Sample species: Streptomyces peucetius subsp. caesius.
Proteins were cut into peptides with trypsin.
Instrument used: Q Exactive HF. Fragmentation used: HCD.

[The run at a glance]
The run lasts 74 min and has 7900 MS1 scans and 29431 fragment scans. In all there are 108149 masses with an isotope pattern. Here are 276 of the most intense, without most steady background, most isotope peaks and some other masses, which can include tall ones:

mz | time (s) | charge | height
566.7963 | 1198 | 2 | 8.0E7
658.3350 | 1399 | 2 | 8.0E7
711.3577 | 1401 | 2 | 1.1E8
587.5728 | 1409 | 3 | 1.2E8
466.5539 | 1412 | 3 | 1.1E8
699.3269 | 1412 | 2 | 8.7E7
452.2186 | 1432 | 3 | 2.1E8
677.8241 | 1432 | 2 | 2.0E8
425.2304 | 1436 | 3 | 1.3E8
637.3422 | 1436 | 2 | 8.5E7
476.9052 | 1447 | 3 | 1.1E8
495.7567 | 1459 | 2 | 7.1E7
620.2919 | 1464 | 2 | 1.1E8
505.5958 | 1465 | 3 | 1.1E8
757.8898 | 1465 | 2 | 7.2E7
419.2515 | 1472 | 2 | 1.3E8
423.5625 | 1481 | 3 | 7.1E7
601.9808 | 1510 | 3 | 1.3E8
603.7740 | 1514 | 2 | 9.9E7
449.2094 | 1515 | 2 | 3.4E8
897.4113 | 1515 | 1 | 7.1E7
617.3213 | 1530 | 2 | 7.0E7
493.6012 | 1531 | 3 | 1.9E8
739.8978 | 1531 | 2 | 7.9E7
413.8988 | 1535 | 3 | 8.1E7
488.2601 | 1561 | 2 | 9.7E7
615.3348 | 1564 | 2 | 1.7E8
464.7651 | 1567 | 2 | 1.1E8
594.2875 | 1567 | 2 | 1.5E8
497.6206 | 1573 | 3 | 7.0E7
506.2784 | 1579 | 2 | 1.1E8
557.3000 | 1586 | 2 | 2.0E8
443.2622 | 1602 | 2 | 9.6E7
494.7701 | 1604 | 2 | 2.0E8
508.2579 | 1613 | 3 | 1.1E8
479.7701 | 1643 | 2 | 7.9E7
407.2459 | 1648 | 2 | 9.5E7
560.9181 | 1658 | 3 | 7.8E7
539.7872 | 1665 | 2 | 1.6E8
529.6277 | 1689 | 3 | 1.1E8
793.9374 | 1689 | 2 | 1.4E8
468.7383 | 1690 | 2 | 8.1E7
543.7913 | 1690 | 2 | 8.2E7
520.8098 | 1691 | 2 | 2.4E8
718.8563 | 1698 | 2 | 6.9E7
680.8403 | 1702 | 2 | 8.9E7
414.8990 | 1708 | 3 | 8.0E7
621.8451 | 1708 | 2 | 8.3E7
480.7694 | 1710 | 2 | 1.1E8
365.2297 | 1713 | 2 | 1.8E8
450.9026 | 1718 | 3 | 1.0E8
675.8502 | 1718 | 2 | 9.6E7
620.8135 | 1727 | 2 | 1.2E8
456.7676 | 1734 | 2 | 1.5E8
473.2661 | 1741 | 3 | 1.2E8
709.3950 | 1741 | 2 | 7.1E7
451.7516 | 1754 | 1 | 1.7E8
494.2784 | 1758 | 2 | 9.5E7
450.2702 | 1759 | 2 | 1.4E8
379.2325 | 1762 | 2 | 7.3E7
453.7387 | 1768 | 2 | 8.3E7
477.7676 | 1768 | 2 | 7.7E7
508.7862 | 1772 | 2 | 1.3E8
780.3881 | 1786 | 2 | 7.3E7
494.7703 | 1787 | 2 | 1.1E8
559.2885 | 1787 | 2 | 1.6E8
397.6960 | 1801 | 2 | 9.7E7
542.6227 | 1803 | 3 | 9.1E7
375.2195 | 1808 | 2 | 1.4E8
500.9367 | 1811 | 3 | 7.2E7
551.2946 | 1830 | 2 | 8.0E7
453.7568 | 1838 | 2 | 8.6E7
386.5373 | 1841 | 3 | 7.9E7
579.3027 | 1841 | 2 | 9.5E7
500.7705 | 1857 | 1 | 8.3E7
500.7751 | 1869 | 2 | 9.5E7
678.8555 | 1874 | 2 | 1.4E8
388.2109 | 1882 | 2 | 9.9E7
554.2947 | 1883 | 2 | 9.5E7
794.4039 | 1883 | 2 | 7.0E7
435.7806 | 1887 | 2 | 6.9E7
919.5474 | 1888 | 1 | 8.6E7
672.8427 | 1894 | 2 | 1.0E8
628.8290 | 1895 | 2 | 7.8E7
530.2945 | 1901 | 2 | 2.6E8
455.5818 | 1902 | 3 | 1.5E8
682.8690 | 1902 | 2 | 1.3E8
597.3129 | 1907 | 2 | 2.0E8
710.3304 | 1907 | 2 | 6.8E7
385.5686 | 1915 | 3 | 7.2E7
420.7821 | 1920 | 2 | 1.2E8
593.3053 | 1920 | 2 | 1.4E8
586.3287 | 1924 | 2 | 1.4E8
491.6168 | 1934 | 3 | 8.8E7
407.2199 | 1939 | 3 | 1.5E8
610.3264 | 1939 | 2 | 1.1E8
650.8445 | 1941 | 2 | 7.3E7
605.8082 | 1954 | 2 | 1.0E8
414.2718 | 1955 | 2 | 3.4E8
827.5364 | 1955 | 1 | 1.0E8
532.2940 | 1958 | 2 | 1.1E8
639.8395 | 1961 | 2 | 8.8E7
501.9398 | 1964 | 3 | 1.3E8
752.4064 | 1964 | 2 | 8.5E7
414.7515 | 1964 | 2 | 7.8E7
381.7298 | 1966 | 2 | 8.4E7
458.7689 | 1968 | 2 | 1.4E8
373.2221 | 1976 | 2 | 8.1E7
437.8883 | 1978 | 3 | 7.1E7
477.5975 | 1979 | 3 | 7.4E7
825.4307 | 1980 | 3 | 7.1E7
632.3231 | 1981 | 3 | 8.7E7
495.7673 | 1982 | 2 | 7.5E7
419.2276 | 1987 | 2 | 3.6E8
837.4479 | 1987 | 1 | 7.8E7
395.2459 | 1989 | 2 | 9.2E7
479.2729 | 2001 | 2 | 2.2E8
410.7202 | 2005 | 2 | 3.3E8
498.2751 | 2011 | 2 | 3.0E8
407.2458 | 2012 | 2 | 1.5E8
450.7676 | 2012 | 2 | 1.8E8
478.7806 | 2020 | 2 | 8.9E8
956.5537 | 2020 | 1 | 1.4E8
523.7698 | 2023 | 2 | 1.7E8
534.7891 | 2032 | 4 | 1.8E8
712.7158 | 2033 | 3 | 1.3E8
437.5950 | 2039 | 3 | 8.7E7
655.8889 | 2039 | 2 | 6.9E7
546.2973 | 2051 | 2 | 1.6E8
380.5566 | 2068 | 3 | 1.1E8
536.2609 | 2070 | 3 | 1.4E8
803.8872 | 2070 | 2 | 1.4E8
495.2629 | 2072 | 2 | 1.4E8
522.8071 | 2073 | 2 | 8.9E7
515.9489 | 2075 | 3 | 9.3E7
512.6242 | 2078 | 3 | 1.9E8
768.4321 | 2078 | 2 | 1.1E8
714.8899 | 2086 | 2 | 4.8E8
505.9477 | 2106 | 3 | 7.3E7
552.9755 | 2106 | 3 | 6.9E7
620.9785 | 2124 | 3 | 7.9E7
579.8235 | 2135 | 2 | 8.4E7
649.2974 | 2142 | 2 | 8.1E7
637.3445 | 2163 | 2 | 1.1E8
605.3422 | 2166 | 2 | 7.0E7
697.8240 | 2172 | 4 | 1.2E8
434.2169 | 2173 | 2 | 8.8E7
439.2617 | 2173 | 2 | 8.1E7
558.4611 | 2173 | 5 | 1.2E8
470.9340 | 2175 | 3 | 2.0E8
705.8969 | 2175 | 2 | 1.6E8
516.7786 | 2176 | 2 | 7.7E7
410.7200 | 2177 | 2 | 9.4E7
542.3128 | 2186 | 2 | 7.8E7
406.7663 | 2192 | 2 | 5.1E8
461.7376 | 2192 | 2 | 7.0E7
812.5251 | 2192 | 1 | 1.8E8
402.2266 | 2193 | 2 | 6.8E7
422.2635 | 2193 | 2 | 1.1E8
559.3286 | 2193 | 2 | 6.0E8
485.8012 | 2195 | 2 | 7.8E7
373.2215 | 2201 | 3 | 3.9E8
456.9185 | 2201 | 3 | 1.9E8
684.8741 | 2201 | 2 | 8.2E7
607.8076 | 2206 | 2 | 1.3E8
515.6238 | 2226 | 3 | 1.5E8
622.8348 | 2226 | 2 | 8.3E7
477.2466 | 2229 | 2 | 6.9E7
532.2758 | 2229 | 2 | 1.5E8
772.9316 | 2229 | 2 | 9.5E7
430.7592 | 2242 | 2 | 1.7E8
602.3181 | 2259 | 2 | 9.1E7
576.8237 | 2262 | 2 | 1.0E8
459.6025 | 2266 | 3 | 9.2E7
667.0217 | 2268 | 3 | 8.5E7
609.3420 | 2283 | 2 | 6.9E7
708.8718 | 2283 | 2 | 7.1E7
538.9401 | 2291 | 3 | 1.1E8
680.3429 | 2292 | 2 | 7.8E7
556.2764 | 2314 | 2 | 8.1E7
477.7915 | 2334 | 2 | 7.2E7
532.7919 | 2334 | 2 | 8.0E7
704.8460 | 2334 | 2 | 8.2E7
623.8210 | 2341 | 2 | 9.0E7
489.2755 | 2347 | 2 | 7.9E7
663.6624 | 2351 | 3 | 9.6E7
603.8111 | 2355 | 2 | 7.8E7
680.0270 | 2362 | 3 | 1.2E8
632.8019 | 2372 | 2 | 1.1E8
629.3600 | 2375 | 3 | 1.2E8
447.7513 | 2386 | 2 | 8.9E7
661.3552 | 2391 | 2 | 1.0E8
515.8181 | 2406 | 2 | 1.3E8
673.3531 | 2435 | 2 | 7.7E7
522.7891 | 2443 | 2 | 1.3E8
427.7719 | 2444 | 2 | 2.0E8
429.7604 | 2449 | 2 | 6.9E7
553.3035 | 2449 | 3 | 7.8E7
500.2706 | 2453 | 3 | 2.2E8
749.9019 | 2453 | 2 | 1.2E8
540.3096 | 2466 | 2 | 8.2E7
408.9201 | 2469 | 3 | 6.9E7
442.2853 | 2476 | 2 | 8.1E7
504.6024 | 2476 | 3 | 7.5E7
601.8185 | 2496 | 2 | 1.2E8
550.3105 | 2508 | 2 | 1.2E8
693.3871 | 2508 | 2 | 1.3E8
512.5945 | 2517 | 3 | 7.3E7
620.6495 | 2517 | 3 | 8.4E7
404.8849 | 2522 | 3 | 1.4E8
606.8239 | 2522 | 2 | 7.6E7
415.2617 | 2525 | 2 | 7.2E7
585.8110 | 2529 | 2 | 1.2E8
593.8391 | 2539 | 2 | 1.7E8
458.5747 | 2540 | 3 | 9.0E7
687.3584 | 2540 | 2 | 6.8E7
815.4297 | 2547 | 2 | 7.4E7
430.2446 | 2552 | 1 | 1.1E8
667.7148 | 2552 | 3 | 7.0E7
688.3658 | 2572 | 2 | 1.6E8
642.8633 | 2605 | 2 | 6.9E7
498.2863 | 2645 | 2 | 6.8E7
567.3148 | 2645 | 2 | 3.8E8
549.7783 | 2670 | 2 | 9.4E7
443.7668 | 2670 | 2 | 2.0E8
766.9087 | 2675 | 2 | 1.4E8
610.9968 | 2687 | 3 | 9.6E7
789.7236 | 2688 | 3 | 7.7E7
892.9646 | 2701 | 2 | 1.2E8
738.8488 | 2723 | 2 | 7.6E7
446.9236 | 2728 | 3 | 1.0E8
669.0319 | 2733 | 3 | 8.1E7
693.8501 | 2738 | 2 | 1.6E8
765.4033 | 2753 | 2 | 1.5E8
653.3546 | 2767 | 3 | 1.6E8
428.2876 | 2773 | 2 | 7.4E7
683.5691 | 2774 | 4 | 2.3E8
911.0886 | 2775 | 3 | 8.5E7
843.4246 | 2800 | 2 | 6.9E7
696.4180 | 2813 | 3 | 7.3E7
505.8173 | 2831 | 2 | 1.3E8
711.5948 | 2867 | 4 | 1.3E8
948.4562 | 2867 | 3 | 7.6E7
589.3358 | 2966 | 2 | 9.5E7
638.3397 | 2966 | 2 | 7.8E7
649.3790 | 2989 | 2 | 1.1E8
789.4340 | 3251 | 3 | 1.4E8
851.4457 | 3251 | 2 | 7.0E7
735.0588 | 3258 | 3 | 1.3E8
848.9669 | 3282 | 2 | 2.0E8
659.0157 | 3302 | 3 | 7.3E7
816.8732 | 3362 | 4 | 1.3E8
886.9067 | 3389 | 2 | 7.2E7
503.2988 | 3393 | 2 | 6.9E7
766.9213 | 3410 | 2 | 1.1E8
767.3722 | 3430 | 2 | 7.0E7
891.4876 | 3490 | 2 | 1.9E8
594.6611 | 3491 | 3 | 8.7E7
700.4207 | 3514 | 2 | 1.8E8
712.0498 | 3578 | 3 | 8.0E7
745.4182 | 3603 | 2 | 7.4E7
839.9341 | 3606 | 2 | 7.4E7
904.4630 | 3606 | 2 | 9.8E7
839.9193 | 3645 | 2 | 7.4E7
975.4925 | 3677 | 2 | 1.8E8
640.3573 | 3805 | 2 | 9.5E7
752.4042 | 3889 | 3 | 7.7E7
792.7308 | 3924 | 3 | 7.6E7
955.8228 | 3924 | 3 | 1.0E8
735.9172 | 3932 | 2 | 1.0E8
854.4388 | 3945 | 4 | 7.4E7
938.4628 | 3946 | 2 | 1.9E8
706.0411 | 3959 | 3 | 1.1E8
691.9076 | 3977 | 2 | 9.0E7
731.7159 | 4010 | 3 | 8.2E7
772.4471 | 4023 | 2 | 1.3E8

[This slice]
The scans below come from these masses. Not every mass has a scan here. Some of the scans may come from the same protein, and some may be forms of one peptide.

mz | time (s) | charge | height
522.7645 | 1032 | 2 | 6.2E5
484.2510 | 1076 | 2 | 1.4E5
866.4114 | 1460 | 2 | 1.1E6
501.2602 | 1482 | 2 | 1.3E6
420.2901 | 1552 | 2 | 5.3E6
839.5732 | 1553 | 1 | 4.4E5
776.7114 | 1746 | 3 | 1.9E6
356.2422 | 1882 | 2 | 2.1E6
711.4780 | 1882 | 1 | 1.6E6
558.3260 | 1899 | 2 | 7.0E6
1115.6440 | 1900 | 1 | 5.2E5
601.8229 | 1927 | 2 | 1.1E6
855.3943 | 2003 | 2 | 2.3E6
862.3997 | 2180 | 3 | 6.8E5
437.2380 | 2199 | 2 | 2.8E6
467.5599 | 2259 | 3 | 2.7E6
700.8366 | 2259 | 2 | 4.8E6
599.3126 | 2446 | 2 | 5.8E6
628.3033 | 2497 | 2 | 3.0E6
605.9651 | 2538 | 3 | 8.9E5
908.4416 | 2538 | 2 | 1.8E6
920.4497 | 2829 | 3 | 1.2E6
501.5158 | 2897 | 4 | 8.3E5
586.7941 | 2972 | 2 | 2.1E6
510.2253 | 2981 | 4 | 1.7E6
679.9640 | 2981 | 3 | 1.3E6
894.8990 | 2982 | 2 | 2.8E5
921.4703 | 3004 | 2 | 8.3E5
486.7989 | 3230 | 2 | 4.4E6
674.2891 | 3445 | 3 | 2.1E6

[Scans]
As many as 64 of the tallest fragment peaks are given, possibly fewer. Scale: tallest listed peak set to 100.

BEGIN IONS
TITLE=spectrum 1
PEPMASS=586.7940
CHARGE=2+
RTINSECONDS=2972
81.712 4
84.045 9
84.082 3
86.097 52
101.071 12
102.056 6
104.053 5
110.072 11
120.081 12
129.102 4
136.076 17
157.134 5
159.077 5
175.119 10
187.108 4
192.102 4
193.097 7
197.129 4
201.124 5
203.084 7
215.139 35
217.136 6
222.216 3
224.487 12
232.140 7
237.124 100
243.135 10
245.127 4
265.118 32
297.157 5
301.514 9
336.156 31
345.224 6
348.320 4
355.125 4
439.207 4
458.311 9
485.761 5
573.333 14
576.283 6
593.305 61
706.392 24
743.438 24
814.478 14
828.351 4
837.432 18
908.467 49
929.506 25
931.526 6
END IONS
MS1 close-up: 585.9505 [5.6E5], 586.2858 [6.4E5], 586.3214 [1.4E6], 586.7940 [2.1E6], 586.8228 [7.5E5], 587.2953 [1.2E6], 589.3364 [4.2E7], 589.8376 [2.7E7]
Plausible peptides:
  TYAMLPFSSR, probability 0.99
From: S8 family serine peptidase (OGH68_12015, A0ABY6I573)
Ion assignments: {"a(2)+": 237.124, "y(5)+": 593.305, "immonium L/I": 86.097, "y(8)+": 908.467, "b(2)+": 265.118, "b(3)+": 336.156, "y(6)+": 706.392, "y(7)+": 837.432, "immonium Y": 136.076, "immonium F": 120.081, "y(1)+": 175.119, "internal-AM": 203.084, "y(5)-NH3+": 576.283, "y(5)++": 297.157, "immonium M": 104.053, "y(2)-NH3+": 245.127}

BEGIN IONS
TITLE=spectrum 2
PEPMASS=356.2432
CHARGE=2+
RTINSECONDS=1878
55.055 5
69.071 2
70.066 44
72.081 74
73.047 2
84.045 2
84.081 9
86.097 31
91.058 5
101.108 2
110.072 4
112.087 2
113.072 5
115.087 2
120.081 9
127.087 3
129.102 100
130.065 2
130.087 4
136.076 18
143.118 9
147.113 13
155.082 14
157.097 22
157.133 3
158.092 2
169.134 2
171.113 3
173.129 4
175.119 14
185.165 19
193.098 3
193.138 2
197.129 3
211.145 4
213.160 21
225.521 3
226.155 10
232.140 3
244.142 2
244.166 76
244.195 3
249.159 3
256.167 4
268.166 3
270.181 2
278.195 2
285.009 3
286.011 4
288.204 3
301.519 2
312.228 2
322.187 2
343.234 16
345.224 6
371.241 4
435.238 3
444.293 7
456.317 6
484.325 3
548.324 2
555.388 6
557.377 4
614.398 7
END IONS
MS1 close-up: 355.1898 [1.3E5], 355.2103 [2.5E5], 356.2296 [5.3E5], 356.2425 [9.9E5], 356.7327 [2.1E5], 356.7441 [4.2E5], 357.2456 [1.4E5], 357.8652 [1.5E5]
Plausible peptides:
  GVVIVPK, probability 0.98
From: Probable transcriptional regulatory protein OGH68_06250 (OGH68_06250, A0ABY6I4B4)
Ion assignments: {"a(2)+": 129.102, "y(2)+": 244.166, "immonium V": 72.081, "immonium P": 70.066, "immonium L/I": 86.097, "b(2)+": 157.097, "internal-VI": 213.160, "internal-VI-CO": 185.165, "y(3)+": 343.234, "y(1)+": 147.113, "y(2)-H2O+": 226.155, "immonium K-NH3": 84.081, "y(4)+": 456.317, "y(5)+": 555.388, "y(1)-NH3+": 130.087, "b(3)+": 256.167, "internal-VP": 197.129, "internal-VVI": 312.228, "immonium K": 101.108, "y(5)++": 278.195, "internal-VP-CO": 169.134}

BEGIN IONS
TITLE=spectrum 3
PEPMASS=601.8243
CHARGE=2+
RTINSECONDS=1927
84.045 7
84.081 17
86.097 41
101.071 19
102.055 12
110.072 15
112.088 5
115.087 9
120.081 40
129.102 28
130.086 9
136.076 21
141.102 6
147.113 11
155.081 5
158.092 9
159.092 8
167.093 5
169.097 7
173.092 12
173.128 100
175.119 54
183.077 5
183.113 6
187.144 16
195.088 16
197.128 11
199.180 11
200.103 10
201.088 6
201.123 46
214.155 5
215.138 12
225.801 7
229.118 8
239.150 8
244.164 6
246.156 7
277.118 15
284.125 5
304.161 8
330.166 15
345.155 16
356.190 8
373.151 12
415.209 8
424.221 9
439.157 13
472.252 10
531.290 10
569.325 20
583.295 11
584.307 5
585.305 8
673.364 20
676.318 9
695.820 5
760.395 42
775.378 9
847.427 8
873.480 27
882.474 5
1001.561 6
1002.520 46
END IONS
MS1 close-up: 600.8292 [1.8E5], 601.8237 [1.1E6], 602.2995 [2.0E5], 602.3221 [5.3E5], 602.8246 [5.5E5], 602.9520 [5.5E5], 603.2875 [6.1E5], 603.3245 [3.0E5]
Plausible peptides:
  TVELSAAQVER, probability 0.99
Ion assignments: {"a(2)+": 173.128, "y(1)+": 175.119, "b(2)+": 201.123, "y(9)+": 1002.520, "y(7)+": 760.395, "immonium L/I": 86.097, "y(8)+": 873.480, "y(6)+": 673.364, "immonium Q": 101.071, "b(3)+": 330.166, "immonium E": 102.055, "y(4)+": 531.290, "internal-AQ": 200.103, "y(1)-NH3+": 158.092, "y(5)-NH3+": 585.305, "internal-VE": 229.118, "y(2)+": 304.161, "immonium E-H2O": 84.045, "b(2)-H2O+": 183.113, "immonium R-NH3": 112.088}

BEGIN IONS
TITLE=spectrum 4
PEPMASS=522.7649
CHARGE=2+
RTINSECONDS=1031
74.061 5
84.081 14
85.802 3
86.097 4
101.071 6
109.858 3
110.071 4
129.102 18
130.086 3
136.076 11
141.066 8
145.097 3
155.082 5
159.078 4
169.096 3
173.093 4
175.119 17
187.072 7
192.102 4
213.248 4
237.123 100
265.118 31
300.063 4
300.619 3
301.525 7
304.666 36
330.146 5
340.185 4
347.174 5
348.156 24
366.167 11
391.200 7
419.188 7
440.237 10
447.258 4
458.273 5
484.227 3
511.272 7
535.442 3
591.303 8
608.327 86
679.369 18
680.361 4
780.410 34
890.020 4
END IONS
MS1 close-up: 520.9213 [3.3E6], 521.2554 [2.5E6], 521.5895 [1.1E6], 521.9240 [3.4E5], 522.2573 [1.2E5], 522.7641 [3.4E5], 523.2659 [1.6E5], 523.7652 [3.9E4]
Plausible peptides:
  TYTAPAGAHR, probability 0.99
From: S8 family serine peptidase (OGH68_12015, A0ABY6I573)
Ion assignments: {"a(2)+": 237.123, "y(6)+": 608.327, "y(6)++": 304.666, "y(8)+": 780.410, "b(2)+": 265.118, "b(3)-H2O+": 348.156, "y(7)+": 679.369, "y(1)+": 175.119, "immonium Y": 136.076, "b(3)+": 366.167, "y(4)+": 440.237, "y(6)-NH3+": 591.303, "y(5)+": 511.272, "b(4)-H2O+": 419.188, "internal-TA-H2O": 155.082, "a(1)+": 74.061, "y(7)++": 340.185, "immonium H": 110.071, "internal-TA": 173.093, "internal-TA-CO": 145.097, "internal-AP": 169.096}

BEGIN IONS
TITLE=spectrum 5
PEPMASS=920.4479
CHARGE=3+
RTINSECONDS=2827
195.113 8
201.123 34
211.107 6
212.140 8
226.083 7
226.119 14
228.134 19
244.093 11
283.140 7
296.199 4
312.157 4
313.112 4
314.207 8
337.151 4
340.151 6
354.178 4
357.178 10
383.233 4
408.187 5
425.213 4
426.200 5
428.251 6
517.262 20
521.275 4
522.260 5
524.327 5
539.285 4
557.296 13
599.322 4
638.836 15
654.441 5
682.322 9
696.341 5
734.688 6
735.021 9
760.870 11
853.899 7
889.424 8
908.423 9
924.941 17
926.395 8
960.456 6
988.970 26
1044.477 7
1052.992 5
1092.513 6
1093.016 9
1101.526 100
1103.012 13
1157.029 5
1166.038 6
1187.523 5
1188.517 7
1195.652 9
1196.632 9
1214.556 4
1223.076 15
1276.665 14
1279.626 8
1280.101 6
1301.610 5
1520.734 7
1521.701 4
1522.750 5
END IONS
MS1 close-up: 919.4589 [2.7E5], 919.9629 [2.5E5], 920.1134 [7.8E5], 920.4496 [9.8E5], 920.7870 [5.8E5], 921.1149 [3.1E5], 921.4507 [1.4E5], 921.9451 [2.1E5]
Plausible peptides:
  SILNEPQGAAAADEDSYENELPLRR isolated at M+1, probability 0.99
From: Cytochrome c oxidase subunit 1 (ctaD, A0ABY6I7G4)
Ion assignments: {"y(20)++": 1101.526, "b(2)+": 201.123, "y(18)++": 988.970, "internal-LN": 228.134, "y(16)++": 924.941, "y(22)++": 1223.076, "y(10)++": 638.836, "y(10)+": 1276.665, "internal-PQ": 226.119, "b(5)+": 557.296, "internal-NE": 244.093, "y(12)++": 760.870, "internal-LNE": 357.178, "y(20)-NH3++": 1093.016, "b(3)+": 314.207, "y(15)++": 889.424, "y(19)-NH3++": 1044.477, "y(12)+": 1520.734, "y(14)++": 853.899, "internal-PQG": 283.140, "internal-NE-H2O": 226.083, "y(17)++": 960.456, "y(20)-H2O++": 1092.513, "y(21)++": 1166.038, "b(4)+": 428.251, "y(19)++": 1052.992, "y(4)-NH3+": 524.327, "y(5)+": 654.441, "internal-PQGA": 354.178, "b(3)-H2O+": 296.199, "b(5)-H2O+": 539.285, "y(22)-NH3++": 1214.556, "internal-PQGAA": 425.213}

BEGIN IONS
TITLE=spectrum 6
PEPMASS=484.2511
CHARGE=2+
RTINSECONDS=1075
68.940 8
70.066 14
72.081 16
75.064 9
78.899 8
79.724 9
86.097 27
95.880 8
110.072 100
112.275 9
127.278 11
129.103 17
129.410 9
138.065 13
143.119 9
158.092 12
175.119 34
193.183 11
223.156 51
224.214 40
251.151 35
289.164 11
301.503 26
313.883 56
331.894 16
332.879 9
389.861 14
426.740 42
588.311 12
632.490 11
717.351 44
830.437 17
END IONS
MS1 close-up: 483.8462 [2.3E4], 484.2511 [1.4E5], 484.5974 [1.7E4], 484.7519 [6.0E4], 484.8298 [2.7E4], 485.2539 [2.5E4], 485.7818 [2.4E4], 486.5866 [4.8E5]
Plausible peptides:
  HLEAVENR, probability 0.99
From: Uncharacterized protein (OGH68_07040, A0ABY6I5I3)
Ion assignments: {"immonium H": 110.072, "a(2)+": 223.156, "y(6)+": 717.351, "b(2)+": 251.151, "y(1)+": 175.119, "immonium L/I": 86.097, "y(7)+": 830.437, "immonium V": 72.081, "y(1)-NH3+": 158.092, "y(5)+": 588.311, "y(2)+": 289.164}

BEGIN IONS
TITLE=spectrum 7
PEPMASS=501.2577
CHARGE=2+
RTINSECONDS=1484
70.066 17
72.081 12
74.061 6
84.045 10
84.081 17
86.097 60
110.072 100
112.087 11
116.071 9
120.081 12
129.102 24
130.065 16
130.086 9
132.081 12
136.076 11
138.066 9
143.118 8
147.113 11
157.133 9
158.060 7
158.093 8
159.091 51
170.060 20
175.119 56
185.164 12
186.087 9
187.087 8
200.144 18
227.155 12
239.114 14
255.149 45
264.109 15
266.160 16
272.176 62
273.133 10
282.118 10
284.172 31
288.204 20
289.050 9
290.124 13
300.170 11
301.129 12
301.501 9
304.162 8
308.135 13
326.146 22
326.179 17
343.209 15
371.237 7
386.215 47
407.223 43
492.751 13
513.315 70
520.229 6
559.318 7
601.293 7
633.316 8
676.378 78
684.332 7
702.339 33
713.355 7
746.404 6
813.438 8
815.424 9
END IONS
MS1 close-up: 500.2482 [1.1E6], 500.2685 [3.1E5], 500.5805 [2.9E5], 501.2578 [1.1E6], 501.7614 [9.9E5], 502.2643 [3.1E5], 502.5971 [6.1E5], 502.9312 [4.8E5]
Plausible peptides:
  WLTTTDHK, probability 0.98
From: Cytochrome c oxidase subunit 1 (ctaD, A0ABY6I7G4)
Ion assignments: {"immonium H": 110.072, "a(2)+": 272.176, "immonium L/I": 86.097, "immonium W": 159.091, "y(6)+": 702.339, "y(2)+": 284.172, "y(1)-H2O+": 129.102, "immonium K-NH3": 84.081, "y(2)-H2O+": 266.160, "y(1)+": 147.113, "b(2)+": 300.170, "y(1)-NH3+": 130.086, "y(7)+": 815.424, "y(5)+": 601.293, "y(6)-H2O+": 684.332, "immonium T": 74.061}

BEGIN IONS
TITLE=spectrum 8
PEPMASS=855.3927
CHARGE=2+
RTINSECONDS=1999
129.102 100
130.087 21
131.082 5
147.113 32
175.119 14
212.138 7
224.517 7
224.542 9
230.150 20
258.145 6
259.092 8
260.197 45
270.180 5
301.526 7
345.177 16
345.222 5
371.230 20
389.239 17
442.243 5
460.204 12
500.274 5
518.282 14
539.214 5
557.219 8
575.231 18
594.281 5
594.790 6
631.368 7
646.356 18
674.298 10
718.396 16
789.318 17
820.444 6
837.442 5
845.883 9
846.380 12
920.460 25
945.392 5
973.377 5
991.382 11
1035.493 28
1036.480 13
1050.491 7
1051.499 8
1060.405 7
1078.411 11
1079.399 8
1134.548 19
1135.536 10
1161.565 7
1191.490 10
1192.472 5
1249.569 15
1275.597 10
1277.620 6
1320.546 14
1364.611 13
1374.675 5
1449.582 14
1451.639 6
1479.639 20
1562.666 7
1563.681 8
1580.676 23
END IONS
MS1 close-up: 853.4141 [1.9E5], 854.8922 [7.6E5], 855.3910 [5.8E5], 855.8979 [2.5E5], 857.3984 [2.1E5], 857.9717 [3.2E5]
Plausible peptides:
  KTDDDVDSDSLEELK isolated at M+1, probability 0.99
From: DUF4193 domain-containing protein (OGH68_27990, A0ABY6IGF3)
Ion assignments: {"y(1)-H2O+": 129.102, "y(2)+": 260.197, "y(1)+": 147.113, "y(9)+": 1035.493, "y(8)+": 920.460, "y(14)+": 1580.676, "y(1)-NH3+": 130.087, "y(13)+": 1479.639, "y(3)-H2O+": 371.230, "b(2)+": 230.150, "y(10)+": 1134.548, "b(5)+": 575.231, "b(7)+": 789.318, "y(3)+": 389.239, "y(6)+": 718.396, "b(3)+": 345.177, "y(11)+": 1249.569, "y(4)+": 518.282, "b(13)+": 1449.582, "b(12)+": 1320.546, "y(12)+": 1364.611, "precursor-NH3++": 846.380, "b(4)+": 460.204, "b(9)+": 991.382, "b(10)+": 1078.411, "b(6)+": 674.298, "b(11)+": 1191.490, "precursor-H2O++": 845.883, "internal-EE": 259.092, "y(14)-NH3+": 1563.681, "b(5)-H2O+": 557.219, "b(14)+": 1562.666, "b(10)-H2O+": 1060.405, "y(5)+": 631.368, "b(2)-H2O+": 212.138, "y(4)-H2O+": 500.274, "b(9)-H2O+": 973.377}

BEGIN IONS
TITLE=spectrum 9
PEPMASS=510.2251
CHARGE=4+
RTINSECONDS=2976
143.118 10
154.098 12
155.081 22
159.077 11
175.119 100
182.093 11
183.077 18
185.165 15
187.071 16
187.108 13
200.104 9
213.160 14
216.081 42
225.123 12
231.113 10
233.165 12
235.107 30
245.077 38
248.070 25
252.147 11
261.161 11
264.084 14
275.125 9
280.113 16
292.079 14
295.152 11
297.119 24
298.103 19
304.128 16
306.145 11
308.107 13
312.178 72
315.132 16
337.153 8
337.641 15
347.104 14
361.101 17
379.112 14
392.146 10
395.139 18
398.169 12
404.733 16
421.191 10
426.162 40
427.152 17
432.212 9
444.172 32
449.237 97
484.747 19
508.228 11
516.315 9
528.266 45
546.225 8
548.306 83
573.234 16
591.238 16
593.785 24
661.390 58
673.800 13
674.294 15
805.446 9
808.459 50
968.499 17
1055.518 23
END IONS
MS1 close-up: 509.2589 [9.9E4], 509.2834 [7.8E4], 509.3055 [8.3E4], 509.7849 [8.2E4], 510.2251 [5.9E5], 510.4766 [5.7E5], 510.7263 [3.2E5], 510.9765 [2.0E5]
Plausible peptides:
  QADEFTC[+57.0215]MSC[+57.0215]FLVHHR, probability 0.99
From: DUF4193 domain-containing protein (OGH68_27990, A0ABY6IGF3)
Ion assignments: {"y(1)+": 175.119, "y(3)+": 449.237, "y(4)+": 548.306, "y(2)+": 312.178, "y(5)+": 661.390, "y(6)+": 808.459, "y(8)++": 528.266, "b(4)-H2O+": 426.162, "internal-DE": 245.077, "b(4)+": 444.172, "internal-SC[+57.0215]": 248.070, "b(3)-H2O+": 297.119, "y(9)++": 593.785, "y(8)+": 1055.518, "b(3)-NH3+": 298.103, "y(7)++": 484.747, "b(2)-NH3+": 183.077, "internal-SC[+57.0215]F": 395.139, "internal-C[+57.0215]MS-H2O": 361.101, "b(3)+": 315.132, "b(5)-H2O+": 573.234, "internal-C[+57.0215]F-CO": 280.113, "y(6)++": 404.733, "b(5)+": 591.238, "internal-AD": 187.071, "internal-LV-CO": 185.165, "internal-C[+57.0215]M": 292.079, "internal-C[+57.0215]MS": 379.112, "internal-LV": 213.160, "internal-C[+57.0215]M-CO": 264.084, "y(10)++": 673.800, "internal-C[+57.0215]F": 308.107, "y(3)++": 225.123, "internal-FL-CO": 233.165, "internal-FL": 261.161, "internal-AD-CO": 159.077, "b(2)-H2O+": 182.093, "y(2)-NH3+": 295.152, "internal-DEF": 392.146, "internal-C[+57.0215]FL": 421.191, "b(2)+": 200.104, "y(3)-NH3+": 432.212, "internal-HH": 275.125}

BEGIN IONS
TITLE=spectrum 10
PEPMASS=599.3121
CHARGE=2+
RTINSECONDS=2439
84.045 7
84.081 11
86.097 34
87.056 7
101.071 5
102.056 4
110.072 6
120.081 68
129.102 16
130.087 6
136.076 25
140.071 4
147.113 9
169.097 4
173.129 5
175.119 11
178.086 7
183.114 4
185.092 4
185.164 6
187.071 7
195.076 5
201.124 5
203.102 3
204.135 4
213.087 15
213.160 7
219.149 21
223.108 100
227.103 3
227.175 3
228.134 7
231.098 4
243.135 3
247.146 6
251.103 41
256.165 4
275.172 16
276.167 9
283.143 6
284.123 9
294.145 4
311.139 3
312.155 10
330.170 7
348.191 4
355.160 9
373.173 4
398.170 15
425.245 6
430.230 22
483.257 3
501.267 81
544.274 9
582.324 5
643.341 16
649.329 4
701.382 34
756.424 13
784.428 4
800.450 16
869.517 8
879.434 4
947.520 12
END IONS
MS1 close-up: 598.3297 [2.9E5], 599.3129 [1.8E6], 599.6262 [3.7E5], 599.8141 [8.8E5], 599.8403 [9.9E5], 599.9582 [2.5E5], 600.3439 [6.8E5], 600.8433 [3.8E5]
Plausible peptides:
  SYFVTVPEGAK, probability 0.99
From: S8 family serine peptidase (OGH68_12015, A0ABY6I573)
Ion assignments: {"a(2)+": 223.108, "y(5)+": 501.267, "immonium F": 120.081, "b(2)+": 251.103, "y(7)+": 701.382, "immonium Y": 136.076, "internal-FV-CO": 219.149, "y(8)+": 800.450, "y(1)-H2O+": 129.102, "y(3)+": 275.172, "b(3)+": 398.170, "y(9)+": 947.520, "immonium K-NH3": 84.081, "internal-PEG": 284.123, "y(1)+": 147.113, "internal-PEGA": 355.160, "internal-EG": 187.071, "immonium E-H2O": 84.045, "internal-YF-CO": 283.143, "internal-FV": 247.146, "y(1)-NH3+": 130.087, "y(2)-NH3+": 201.124, "y(6)-H2O+": 582.324, "immonium E": 102.056, "internal-FVT": 348.191, "y(5)-H2O+": 483.257, "internal-YF": 311.139, "internal-PE": 227.103}
Likely interfering peptide: ETVLLVNPADK, 2+, precursor 599.84. Ions: b(2)+ 231.098, y(4)+ 430.230, y(5)+ 544.274, y(6)+ 643.341, y(7)+ 756.424

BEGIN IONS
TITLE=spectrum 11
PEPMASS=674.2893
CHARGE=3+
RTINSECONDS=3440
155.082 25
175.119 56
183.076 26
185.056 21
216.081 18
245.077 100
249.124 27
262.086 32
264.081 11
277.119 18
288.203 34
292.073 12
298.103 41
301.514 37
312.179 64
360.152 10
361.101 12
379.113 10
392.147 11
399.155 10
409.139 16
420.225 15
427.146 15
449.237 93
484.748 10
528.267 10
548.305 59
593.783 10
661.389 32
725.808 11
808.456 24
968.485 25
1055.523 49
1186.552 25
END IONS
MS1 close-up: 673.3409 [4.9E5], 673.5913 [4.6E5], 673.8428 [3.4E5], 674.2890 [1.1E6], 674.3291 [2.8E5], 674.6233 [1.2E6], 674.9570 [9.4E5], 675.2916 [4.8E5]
Relative to scan 9, this peptide measures about 17.03 Da lighter. Recurring here: scan 9's y(3)+, y(4)+, y(5)+, y(6)+, y(7)++, y(8)+, y(8)++ and y(9)++. Shifted by that mass: that scan's b(2)+ to 183.076, b(3)+ to 298.103, b(4)+ to 427.146.
Plausible peptides:
  [-17.0265]-QADEFTC[+57.0215]MSC[+57.0215]FLVHHR, probability 0.99
From: DUF4193 domain-containing protein (OGH68_27990, A0ABY6IGF3)
Ion assignments: {"internal-DE": 245.077, "y(3)+": 449.237, "y(2)+": 312.179, "y(4)+": 548.305, "y(1)+": 175.119, "y(8)+": 1055.523, "b(3)+": 298.103, "internal-TC[+57.0215]": 262.086, "y(5)+": 661.389, "internal-FT": 249.124, "b(2)+": 183.076, "a(2)+": 155.082, "y(7)+": 968.485, "y(9)+": 1186.552, "y(6)+": 808.456, "internal-EF": 277.119, "b(4)-H2O+": 409.139, "b(4)+": 427.146, "internal-C[+57.0215]MS-H2O": 361.101, "internal-DEF": 392.147, "y(7)++": 484.748, "y(9)++": 593.783, "y(8)++": 528.267, "internal-C[+57.0215]MS": 379.113}

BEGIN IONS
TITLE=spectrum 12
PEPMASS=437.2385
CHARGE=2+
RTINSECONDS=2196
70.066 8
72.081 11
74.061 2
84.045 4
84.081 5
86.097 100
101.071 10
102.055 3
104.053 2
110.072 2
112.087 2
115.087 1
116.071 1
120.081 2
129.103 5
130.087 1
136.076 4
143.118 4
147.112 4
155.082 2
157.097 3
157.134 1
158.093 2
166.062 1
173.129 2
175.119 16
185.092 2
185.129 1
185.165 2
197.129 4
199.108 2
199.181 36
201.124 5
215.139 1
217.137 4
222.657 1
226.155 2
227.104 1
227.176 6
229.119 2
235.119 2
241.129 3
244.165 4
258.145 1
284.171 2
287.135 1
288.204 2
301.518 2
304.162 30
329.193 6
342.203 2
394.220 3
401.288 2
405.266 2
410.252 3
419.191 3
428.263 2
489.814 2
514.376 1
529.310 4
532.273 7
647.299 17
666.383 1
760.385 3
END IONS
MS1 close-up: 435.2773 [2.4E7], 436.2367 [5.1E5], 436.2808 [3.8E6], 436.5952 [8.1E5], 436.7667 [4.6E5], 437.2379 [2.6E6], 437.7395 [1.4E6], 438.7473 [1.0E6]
Plausible peptides:
  LLDLDER, probability 0.99
Ion assignments: {"immonium L/I": 86.097, "a(2)+": 199.181, "y(2)+": 304.162, "y(5)+": 647.299, "y(1)+": 175.119, "y(4)+": 532.273, "b(2)+": 227.176, "internal-LD-CO": 201.124, "immonium E-H2O": 84.045, "y(6)+": 760.385, "y(3)+": 419.191, "immonium E": 102.055, "y(1)-NH3+": 158.093, "immonium R-NH3": 112.087, "b(3)+": 342.203, "internal-LD": 229.119, "y(2)-NH3+": 287.135}
Likely interfering peptide: KPTPELITVPGR, 3+, precursor 436.60. Ions: b(2)+ 226.155, y(3)+ 329.193, y(4)+ 428.263, y(5)+ 529.310, b(6)+ 666.383

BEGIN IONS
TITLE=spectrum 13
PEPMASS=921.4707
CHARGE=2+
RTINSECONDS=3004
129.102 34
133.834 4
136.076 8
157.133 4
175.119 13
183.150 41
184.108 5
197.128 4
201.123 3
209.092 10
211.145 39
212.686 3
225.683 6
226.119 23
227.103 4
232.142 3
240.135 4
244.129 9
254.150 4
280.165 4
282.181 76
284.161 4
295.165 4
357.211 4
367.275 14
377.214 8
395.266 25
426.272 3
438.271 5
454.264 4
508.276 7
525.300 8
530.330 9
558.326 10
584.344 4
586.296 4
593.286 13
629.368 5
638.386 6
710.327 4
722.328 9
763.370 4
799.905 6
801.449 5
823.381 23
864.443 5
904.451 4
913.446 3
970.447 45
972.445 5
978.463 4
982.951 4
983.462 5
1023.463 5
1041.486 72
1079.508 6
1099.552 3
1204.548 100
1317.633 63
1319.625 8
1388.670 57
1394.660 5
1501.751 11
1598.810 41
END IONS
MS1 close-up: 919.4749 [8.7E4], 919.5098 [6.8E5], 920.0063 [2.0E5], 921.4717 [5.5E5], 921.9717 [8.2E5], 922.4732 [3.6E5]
Plausible peptides: none found

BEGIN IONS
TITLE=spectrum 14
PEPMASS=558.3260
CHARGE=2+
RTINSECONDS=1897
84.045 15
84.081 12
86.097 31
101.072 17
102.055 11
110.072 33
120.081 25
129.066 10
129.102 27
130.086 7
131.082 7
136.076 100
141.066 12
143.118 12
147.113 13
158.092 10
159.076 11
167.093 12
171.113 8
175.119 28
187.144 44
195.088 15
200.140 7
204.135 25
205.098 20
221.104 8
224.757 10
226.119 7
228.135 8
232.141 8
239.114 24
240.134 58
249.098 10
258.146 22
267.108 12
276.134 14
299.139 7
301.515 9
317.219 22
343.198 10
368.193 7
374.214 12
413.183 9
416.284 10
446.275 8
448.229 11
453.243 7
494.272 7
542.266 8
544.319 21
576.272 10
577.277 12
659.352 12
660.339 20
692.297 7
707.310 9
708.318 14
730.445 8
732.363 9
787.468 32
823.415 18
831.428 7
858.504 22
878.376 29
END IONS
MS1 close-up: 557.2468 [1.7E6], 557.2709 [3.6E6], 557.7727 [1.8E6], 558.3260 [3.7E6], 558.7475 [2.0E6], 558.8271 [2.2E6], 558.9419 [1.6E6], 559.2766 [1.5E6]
Plausible peptides:
  GTVAGAGSVVIGK, probability 0.99
From: S8 family serine peptidase (OGH68_12015, A0ABY6I573)
Ion assignments: {"b(3)-H2O+": 240.134, "y(9)+": 787.468, "immonium L/I": 86.097, "y(1)-H2O+": 129.102, "y(2)+": 204.135, "y(10)+": 858.504, "y(3)+": 317.219, "b(3)+": 258.146, "y(1)+": 147.113, "b(2)-H2O+": 141.066, "immonium K-NH3": 84.081, "b(2)+": 159.076, "y(4)+": 416.284, "internal-GSVV": 343.198, "internal-VAG": 228.135, "y(8)+": 730.445, "a(2)+": 131.082, "y(1)-NH3+": 130.086, "b(5)-H2O+": 368.193}

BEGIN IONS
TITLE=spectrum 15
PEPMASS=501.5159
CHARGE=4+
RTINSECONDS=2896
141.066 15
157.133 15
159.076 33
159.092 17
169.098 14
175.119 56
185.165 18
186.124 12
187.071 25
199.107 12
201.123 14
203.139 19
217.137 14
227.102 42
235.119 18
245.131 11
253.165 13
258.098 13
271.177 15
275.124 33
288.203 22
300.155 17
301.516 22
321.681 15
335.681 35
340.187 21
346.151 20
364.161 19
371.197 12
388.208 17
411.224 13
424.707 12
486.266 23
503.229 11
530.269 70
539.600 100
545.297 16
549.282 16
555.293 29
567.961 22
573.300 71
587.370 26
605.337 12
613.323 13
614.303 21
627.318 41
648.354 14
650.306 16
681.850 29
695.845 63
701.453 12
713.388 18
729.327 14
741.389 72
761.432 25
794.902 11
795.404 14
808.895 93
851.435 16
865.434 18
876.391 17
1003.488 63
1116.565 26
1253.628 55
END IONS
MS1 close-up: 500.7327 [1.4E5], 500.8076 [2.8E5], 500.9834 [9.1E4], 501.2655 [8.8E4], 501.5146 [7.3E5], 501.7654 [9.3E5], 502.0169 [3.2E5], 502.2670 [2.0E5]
Plausible peptides:
  IRSESPAFDLHHPEIAAL, probability 0.99
From: Cytochrome c oxidase subunit 1 (ctaD, A0ABY6I7G4)
Ion assignments: {"b(14)+++": 539.600, "b(14)++": 808.895, "b(7)+": 741.389, "b(5)+": 573.300, "b(12)++": 695.845, "b(9)+": 1003.488, "b(11)+": 1253.628, "internal-PE": 227.102, "b(11)++": 627.318, "b(6)++": 335.681, "internal-HH": 275.124, "b(5)-H2O+": 555.293, "b(10)+": 1116.565, "b(4)+": 486.266, "internal-PEI": 340.187, "internal-HPE-H2O": 346.151, "y(2)+": 203.139, "internal-HPE": 364.161, "b(15)++": 865.434, "internal-HP": 235.119, "internal-LHH": 388.208, "internal-PA": 169.098, "b(2)-NH3+": 253.165, "internal-PEIA": 411.224, "b(7)++": 371.197, "internal-PE-CO": 199.107}

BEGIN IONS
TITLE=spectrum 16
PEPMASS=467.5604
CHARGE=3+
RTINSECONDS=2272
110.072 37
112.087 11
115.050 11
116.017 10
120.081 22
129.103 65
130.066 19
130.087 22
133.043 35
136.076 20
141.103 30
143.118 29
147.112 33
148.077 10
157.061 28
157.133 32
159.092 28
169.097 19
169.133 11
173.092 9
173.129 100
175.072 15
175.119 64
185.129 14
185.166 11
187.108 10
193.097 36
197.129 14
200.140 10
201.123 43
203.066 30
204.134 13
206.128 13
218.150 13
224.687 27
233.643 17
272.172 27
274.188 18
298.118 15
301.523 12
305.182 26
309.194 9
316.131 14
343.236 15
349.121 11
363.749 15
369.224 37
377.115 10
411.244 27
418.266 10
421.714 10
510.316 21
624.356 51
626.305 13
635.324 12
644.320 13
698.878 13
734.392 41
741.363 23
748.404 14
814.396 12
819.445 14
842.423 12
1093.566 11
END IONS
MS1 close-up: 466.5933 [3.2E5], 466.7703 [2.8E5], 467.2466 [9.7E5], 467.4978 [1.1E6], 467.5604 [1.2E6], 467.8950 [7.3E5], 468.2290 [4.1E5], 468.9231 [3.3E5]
Plausible peptides:
  SLEWATSC[+57.0215]PPPR, probability 0.99
From: Cytochrome c oxidase subunit 1 (ctaD, A0ABY6I7G4)
Ion assignments: {"a(2)+": 173.129, "y(1)+": 175.119, "b(2)+": 201.123, "y(3)+": 369.224, "immonium C(cam)": 133.043, "immonium W": 159.092, "y(2)+": 272.172, "y(4)++": 233.643, "y(5)+": 626.305, "y(7)+": 814.396, "immonium R-NH3": 112.087, "internal-TSC[+57.0215]": 349.121}

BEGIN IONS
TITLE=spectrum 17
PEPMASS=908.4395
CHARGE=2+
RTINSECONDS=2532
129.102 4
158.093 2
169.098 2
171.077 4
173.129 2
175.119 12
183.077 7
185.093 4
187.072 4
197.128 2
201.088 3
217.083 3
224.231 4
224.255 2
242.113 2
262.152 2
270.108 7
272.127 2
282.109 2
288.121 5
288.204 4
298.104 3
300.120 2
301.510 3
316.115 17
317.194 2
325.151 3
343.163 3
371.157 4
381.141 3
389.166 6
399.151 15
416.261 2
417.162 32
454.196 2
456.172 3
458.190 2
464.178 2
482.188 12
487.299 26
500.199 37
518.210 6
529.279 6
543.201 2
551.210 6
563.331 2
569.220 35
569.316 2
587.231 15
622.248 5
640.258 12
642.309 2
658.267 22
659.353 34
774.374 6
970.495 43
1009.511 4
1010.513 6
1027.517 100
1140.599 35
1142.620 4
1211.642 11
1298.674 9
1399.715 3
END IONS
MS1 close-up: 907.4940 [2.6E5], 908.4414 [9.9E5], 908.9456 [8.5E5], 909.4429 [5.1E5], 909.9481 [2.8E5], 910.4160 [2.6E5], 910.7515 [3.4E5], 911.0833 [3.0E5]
Plausible peptides:
  [+42.0106]-SADTTSAIGPVDGDAQLR, probability 0.99
Ion assignments: {"y(10)+": 1027.517, "y(9)+": 970.495, "b(5)-H2O+": 500.199, "y(11)+": 1140.599, "y(6)+": 659.353, "b(4)+": 417.162, "y(4)+": 487.299, "b(7)-H2O+": 658.267, "b(3)+": 316.115, "b(6)-H2O+": 587.231, "b(4)-H2O+": 399.151, "y(1)+": 175.119, "y(12)+": 1211.642, "y(13)+": 1298.674, "b(2)-H2O+": 183.077, "b(5)+": 518.210, "y(7)+": 774.374, "a(4)+": 389.166, "a(3)+": 288.121, "internal-AD": 187.072, "y(2)+": 288.204, "y(10)-H2O+": 1009.511, "internal-DT": 217.083, "y(14)+": 1399.715, "b(2)+": 201.088, "b(3)-H2O+": 298.104, "y(3)+": 416.261, "internal-PV": 197.128, "y(1)-NH3+": 158.093}

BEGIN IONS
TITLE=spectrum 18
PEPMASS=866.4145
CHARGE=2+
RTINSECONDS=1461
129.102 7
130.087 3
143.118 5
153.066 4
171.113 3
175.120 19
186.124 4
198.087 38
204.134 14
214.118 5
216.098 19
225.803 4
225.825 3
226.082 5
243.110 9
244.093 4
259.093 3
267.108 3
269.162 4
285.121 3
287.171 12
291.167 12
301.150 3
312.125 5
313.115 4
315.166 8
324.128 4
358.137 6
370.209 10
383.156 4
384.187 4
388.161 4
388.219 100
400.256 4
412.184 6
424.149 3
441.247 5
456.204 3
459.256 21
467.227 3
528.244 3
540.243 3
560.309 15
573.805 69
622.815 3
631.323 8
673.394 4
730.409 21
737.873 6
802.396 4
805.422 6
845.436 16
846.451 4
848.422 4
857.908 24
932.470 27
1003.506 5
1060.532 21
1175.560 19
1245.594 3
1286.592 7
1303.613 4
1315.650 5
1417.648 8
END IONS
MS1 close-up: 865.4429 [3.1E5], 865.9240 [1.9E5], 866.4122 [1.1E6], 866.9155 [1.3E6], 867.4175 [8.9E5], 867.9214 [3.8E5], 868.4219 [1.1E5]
Plausible peptides:
  GSAVNQDGASN[+0.9840]GLTAPSGK, probability 0.99
Ion assignments: {"y(4)+": 388.219, "b(3)-H2O+": 198.087, "y(10)+": 932.470, "precursor-NH3++": 857.908, "y(12)+": 1060.532, "y(5)+": 459.256, "y(8)+": 730.409, "y(13)+": 1175.560, "b(3)+": 216.098, "y(9)+": 845.436, "y(6)+": 560.309, "y(2)+": 204.134, "y(3)+": 291.167, "a(4)+": 287.171, "y(4)-H2O+": 370.209, "internal-NQ": 243.110, "b(4)+": 315.166, "y(15)+": 1417.648, "y(1)-H2O+": 129.102, "y(14)-NH3+": 1286.592, "internal-NQD": 358.137, "b(5)-NH3+": 412.184, "y(11)+": 1003.506, "internal-AV-CO": 143.118, "internal-VN": 214.118, "y(5)-H2O+": 441.247, "y(7)+": 673.394, "y(2)-H2O+": 186.124, "y(14)+": 1303.613, "internal-QD": 244.093, "y(1)-NH3+": 130.087, "internal-AV": 171.113, "b(6)-NH3+": 540.243}

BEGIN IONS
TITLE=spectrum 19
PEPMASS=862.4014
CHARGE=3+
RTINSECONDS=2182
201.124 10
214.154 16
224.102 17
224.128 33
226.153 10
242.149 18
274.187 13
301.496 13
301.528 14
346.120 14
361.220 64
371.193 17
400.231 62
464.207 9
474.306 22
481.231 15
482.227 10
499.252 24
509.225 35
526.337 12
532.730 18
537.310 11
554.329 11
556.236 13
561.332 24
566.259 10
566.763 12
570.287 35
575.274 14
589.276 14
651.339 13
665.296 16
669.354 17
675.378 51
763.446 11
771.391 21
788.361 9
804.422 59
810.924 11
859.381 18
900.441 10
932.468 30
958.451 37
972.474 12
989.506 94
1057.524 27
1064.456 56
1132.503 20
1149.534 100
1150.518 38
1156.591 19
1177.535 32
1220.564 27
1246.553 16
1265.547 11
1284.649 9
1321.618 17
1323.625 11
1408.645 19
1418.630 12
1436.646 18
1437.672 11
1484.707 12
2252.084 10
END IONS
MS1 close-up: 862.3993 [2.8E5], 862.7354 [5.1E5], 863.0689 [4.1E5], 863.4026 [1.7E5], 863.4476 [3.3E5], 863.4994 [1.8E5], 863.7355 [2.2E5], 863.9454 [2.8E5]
Plausible peptides:
  ANWHPQNTDLSTAC[+57.0215]GQENSISVR, probability 0.99
Ion assignments: {"y(10)+": 1149.534, "y(9)+": 989.506, "y(3)+": 361.220, "y(7)+": 804.422, "b(9)+": 1064.456, "y(6)+": 675.378, "b(4)+": 509.225, "b(10)+": 1177.535, "y(8)+": 932.468, "y(11)+": 1220.564, "y(5)+": 561.332, "y(4)+": 474.306, "y(10)-NH3+": 1132.503, "y(13)+": 1408.645, "b(9)++": 532.730, "b(13)+": 1436.646, "y(12)+": 1321.618, "b(11)-H2O+": 1246.553, "a(4)+": 481.231, "y(10)++": 575.274, "internal-C[+57.0215]GQ": 346.120, "b(10)++": 589.276, "internal-PQNTD": 556.236, "y(2)+": 274.187, "b(13)-H2O+": 1418.630, "y(9)-NH3+": 972.474, "y(10)-NH3++": 566.763, "y(10)-H2O++": 566.259, "internal-LS": 201.124}

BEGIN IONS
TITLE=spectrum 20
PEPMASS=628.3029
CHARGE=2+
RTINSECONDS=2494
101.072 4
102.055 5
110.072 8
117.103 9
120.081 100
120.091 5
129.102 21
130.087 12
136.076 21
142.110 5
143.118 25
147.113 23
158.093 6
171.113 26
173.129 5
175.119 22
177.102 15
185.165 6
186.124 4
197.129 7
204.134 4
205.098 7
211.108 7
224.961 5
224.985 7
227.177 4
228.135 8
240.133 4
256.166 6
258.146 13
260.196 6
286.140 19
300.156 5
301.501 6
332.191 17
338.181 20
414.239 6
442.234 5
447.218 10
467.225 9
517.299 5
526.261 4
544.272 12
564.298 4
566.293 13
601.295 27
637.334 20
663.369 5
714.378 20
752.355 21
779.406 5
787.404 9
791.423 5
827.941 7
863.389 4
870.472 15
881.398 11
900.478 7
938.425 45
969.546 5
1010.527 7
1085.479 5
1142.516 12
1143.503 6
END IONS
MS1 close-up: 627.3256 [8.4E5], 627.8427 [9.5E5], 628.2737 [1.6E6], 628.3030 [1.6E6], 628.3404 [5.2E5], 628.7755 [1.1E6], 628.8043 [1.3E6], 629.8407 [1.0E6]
Plausible peptides:
  LGFGEDAVEYR, probability 0.99
Ion assignments: {"immonium F": 120.081, "y(8)+": 938.425, "b(2)+": 171.113, "a(2)+": 143.118, "y(1)+": 175.119, "immonium Y": 136.076, "y(6)+": 752.355, "y(5)+": 637.334, "y(2)+": 338.181, "internal-DAV": 286.140, "internal-GF-CO": 177.102, "y(4)+": 566.293, "y(10)+": 1142.516, "y(7)+": 881.398, "y(3)+": 467.225, "internal-GF": 205.098, "y(1)-NH3+": 158.093, "y(9)+": 1085.479, "immonium E": 102.055, "internal-AVE": 300.156, "y(7)-H2O+": 863.389}

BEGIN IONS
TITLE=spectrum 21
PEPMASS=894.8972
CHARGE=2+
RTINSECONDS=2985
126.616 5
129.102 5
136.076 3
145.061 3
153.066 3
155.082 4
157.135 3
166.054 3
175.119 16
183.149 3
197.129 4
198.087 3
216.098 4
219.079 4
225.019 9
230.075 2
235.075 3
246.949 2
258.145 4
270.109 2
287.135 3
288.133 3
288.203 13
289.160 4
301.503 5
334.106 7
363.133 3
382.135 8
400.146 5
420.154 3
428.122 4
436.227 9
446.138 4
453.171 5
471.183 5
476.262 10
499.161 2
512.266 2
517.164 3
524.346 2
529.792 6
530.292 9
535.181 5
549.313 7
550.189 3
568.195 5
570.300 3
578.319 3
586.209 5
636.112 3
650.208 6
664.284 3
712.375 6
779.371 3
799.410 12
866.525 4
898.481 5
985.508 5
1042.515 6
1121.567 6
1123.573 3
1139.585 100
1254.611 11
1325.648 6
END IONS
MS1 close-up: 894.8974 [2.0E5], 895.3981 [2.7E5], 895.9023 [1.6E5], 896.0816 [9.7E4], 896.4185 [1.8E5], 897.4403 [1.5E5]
Plausible peptides:
  N[+0.9840]GGSM[+15.9949]ADPGSVSYLFNR, probability 0.98
From: Probable transcriptional regulatory protein OGH68_06250 (OGH68_06250, A0ABY6I4B4)
Ion assignments: {"y(10)+": 1139.585, "y(1)+": 175.119, "y(6)+": 799.410, "y(11)+": 1254.611, "y(3)+": 436.227, "internal-M[+15.9949]AD": 334.106, "y(4)+": 549.313, "b(7)+": 650.208, "y(12)+": 1325.648, "y(5)+": 712.375, "y(10)-H2O+": 1121.567, "b(6)-CH4SO+": 471.183, "b(5)-CH4SO+": 400.146, "b(6)+": 535.181, "y(8)+": 985.508, "y(7)+": 898.481, "b(7)-CH4SO+": 586.209, "internal-PG": 155.082, "y(2)+": 289.160, "internal-M[+15.9949]A": 219.079, "b(5)-H2O+": 446.138, "b(6)-H2O+": 517.164, "a(2)+": 145.061, "immonium Y": 136.076, "internal-SM[+15.9949]": 235.075, "y(10)++": 570.300, "internal-GSM[+15.9949]A": 363.133, "b(3)+": 230.075, "internal-DPG": 270.109}

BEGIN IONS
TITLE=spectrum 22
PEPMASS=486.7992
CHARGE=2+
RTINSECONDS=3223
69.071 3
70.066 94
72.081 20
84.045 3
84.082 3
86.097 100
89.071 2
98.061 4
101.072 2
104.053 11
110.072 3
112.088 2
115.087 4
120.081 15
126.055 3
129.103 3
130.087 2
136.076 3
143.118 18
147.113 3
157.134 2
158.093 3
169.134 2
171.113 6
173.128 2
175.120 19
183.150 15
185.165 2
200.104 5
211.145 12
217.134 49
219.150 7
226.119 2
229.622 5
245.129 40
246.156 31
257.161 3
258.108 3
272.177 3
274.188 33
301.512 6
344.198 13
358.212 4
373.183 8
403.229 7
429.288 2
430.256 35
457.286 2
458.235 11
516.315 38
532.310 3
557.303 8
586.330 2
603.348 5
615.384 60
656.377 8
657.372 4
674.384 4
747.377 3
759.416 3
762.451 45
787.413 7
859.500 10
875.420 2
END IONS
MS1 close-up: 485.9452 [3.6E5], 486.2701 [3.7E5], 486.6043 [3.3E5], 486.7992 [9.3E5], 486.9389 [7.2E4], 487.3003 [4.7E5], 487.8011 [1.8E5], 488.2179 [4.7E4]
Plausible peptides:
  IPFVIEVR, probability 0.99
From: S8 family serine peptidase (OGH68_12015, A0ABY6I573)
Ion assignments: {"immonium L/I": 86.097, "immonium P": 70.066, "y(5)+": 615.384, "internal-PF-CO": 217.134, "y(6)+": 762.451, "internal-PF": 245.129, "y(4)+": 516.315, "y(7)++": 430.256, "y(2)+": 274.188, "immonium V": 72.081, "y(1)+": 175.120, "a(2)+": 183.150, "immonium F": 120.081, "internal-PFV": 344.198, "b(2)+": 211.145, "y(7)+": 859.500, "y(3)+": 403.229, "b(3)+": 358.212, "immonium E-H2O": 84.045, "y(1)-NH3+": 158.093, "y(2)-NH3+": 257.161, "a(4)+": 429.288, "b(4)+": 457.286, "immonium R-NH3": 112.088}

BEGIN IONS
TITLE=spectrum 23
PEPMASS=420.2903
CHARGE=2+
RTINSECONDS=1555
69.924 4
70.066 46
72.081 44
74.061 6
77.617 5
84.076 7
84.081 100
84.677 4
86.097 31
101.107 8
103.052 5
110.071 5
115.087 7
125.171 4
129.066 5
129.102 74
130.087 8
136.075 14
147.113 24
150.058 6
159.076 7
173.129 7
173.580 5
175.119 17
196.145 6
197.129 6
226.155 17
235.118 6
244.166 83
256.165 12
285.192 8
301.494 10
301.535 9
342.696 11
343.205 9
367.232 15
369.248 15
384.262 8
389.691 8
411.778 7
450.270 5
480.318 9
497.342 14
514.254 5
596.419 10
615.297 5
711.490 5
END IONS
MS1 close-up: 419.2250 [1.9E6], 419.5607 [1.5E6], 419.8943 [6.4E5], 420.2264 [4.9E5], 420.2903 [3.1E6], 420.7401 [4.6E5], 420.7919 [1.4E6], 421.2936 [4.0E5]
Relative to scan 2, the neutral mass is about 128.09 Da heavier. Recurring here: that scan's y(1)+ and y(2)+. Shifted by that mass: that scan's b(2)+ to 285.192 (b(3)+ here), b(3)+ to 384.262 (b(4)+ here).
Plausible peptides:
  KGVVIVPK, probability 0.99
From: Probable transcriptional regulatory protein OGH68_06250 (OGH68_06250, A0ABY6I4B4)
Ion assignments: {"immonium K-NH3": 84.081, "y(2)+": 244.166, "y(1)-H2O+": 129.102, "immonium P": 70.066, "immonium V": 72.081, "immonium L/I": 86.097, "y(1)+": 147.113, "y(2)-H2O+": 226.155, "internal-GVVI": 369.248, "b(4)-NH3+": 367.232, "b(5)+": 497.342, "internal-GVV": 256.165, "b(6)+": 596.419, "b(5)-NH3+": 480.318, "b(3)+": 285.192, "b(4)+": 384.262, "y(1)-NH3+": 130.087, "a(1)+": 101.107, "precursor-NH3++": 411.778, "internal-VP": 197.129}

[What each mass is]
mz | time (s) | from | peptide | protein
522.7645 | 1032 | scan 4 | TYTAPAGAHR | S8 family serine peptidase (A0ABY6I573)
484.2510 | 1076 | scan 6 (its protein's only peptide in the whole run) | HLEAVENR | Uncharacterized protein (A0ABY6I5I3) (rests on one peptide)
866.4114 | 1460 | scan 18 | GSAVNQDGASN[+0.9840]GLTAPSGK | -
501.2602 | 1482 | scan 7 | WLTTTDHK | ctaD
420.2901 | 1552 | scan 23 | KGVVIVPK | Probable transcriptional regulatory protein OGH68_06250 (A0ABY6I4B4)
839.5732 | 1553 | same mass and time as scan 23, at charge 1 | KGVVIVPK | Probable transcriptional regulatory protein OGH68_06250 (A0ABY6I4B4)
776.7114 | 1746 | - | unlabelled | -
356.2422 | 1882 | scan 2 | GVVIVPK | Probable transcriptional regulatory protein OGH68_06250 (A0ABY6I4B4)
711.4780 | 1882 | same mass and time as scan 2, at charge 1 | GVVIVPK | Probable transcriptional regulatory protein OGH68_06250 (A0ABY6I4B4)
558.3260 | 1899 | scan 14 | GTVAGAGSVVIGK | S8 family serine peptidase (A0ABY6I573)
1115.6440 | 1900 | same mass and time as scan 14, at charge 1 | GTVAGAGSVVIGK | S8 family serine peptidase (A0ABY6I573)
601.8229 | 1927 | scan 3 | TVELSAAQVER | -
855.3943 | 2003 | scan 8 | KTDDDVDSDSLEELK isolated at M+1 | DUF4193 domain-containing protein (A0ABY6IGF3)
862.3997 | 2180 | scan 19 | ANWHPQNTDLSTAC[+57.0215]GQENSISVR | -
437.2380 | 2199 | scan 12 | LLDLDER | -
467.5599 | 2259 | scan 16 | SLEWATSC[+57.0215]PPPR | ctaD
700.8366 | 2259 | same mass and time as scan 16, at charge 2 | SLEWATSC[+57.0215]PPPR | ctaD
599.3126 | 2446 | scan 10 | SYFVTVPEGAK | S8 family serine peptidase (A0ABY6I573)
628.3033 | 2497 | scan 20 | LGFGEDAVEYR | -
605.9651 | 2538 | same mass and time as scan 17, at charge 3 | [+42.0106]-SADTTSAIGPVDGDAQLR | -
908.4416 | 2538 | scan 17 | [+42.0106]-SADTTSAIGPVDGDAQLR | -
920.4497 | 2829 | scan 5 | SILNEPQGAAAADEDSYENELPLRR isolated at M+1 | ctaD
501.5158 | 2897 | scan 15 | IRSESPAFDLHHPEIAAL | ctaD
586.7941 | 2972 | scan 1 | TYAMLPFSSR | S8 family serine peptidase (A0ABY6I573)
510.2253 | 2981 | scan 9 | QADEFTC[+57.0215]MSC[+57.0215]FLVHHR | DUF4193 domain-containing protein (A0ABY6IGF3)
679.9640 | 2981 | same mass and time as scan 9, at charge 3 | QADEFTC[+57.0215]MSC[+57.0215]FLVHHR | DUF4193 domain-containing protein (A0ABY6IGF3)
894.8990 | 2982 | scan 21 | N[+0.9840]GGSM[+15.9949]ADPGSVSYLFNR | Probable transcriptional regulatory protein OGH68_06250 (A0ABY6I4B4)
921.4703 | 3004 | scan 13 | unlabelled | -
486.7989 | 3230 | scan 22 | IPFVIEVR | S8 family serine peptidase (A0ABY6I573)
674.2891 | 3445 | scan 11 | [-17.0265]-QADEFTC[+57.0215]MSC[+57.0215]FLVHHR | DUF4193 domain-containing protein (A0ABY6IGF3)

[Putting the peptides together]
- Scans 1, 4, 10, 14 and 22: 5 peptides of S8 family serine peptidase (OGH68_12015, A0ABY6I573). These scans cover residues 276-285, 365-372, 534-543, 806-816 and 1094-1106 of its 1109 residues.
- Scans 2, 21 and 23: 3 peptides of Probable transcriptional regulatory protein OGH68_06250 (OGH68_06250, A0ABY6I4B4). These scans cover residues 121-145 of its 250 residues.
- Scans 5, 7, 15 and 16: 4 peptides of Cytochrome c oxidase subunit 1 (ctaD, A0ABY6I7G4). These scans cover residues 2-26, 36-43, 521-532 and 541-558 of its 582 residues.
- Scans 8, 9 and 11: 2 peptides of DUF4193 domain-containing protein (OGH68_27990, A0ABY6IGF3). These scans cover residues 10-24 and 66-81 of its 98 residues.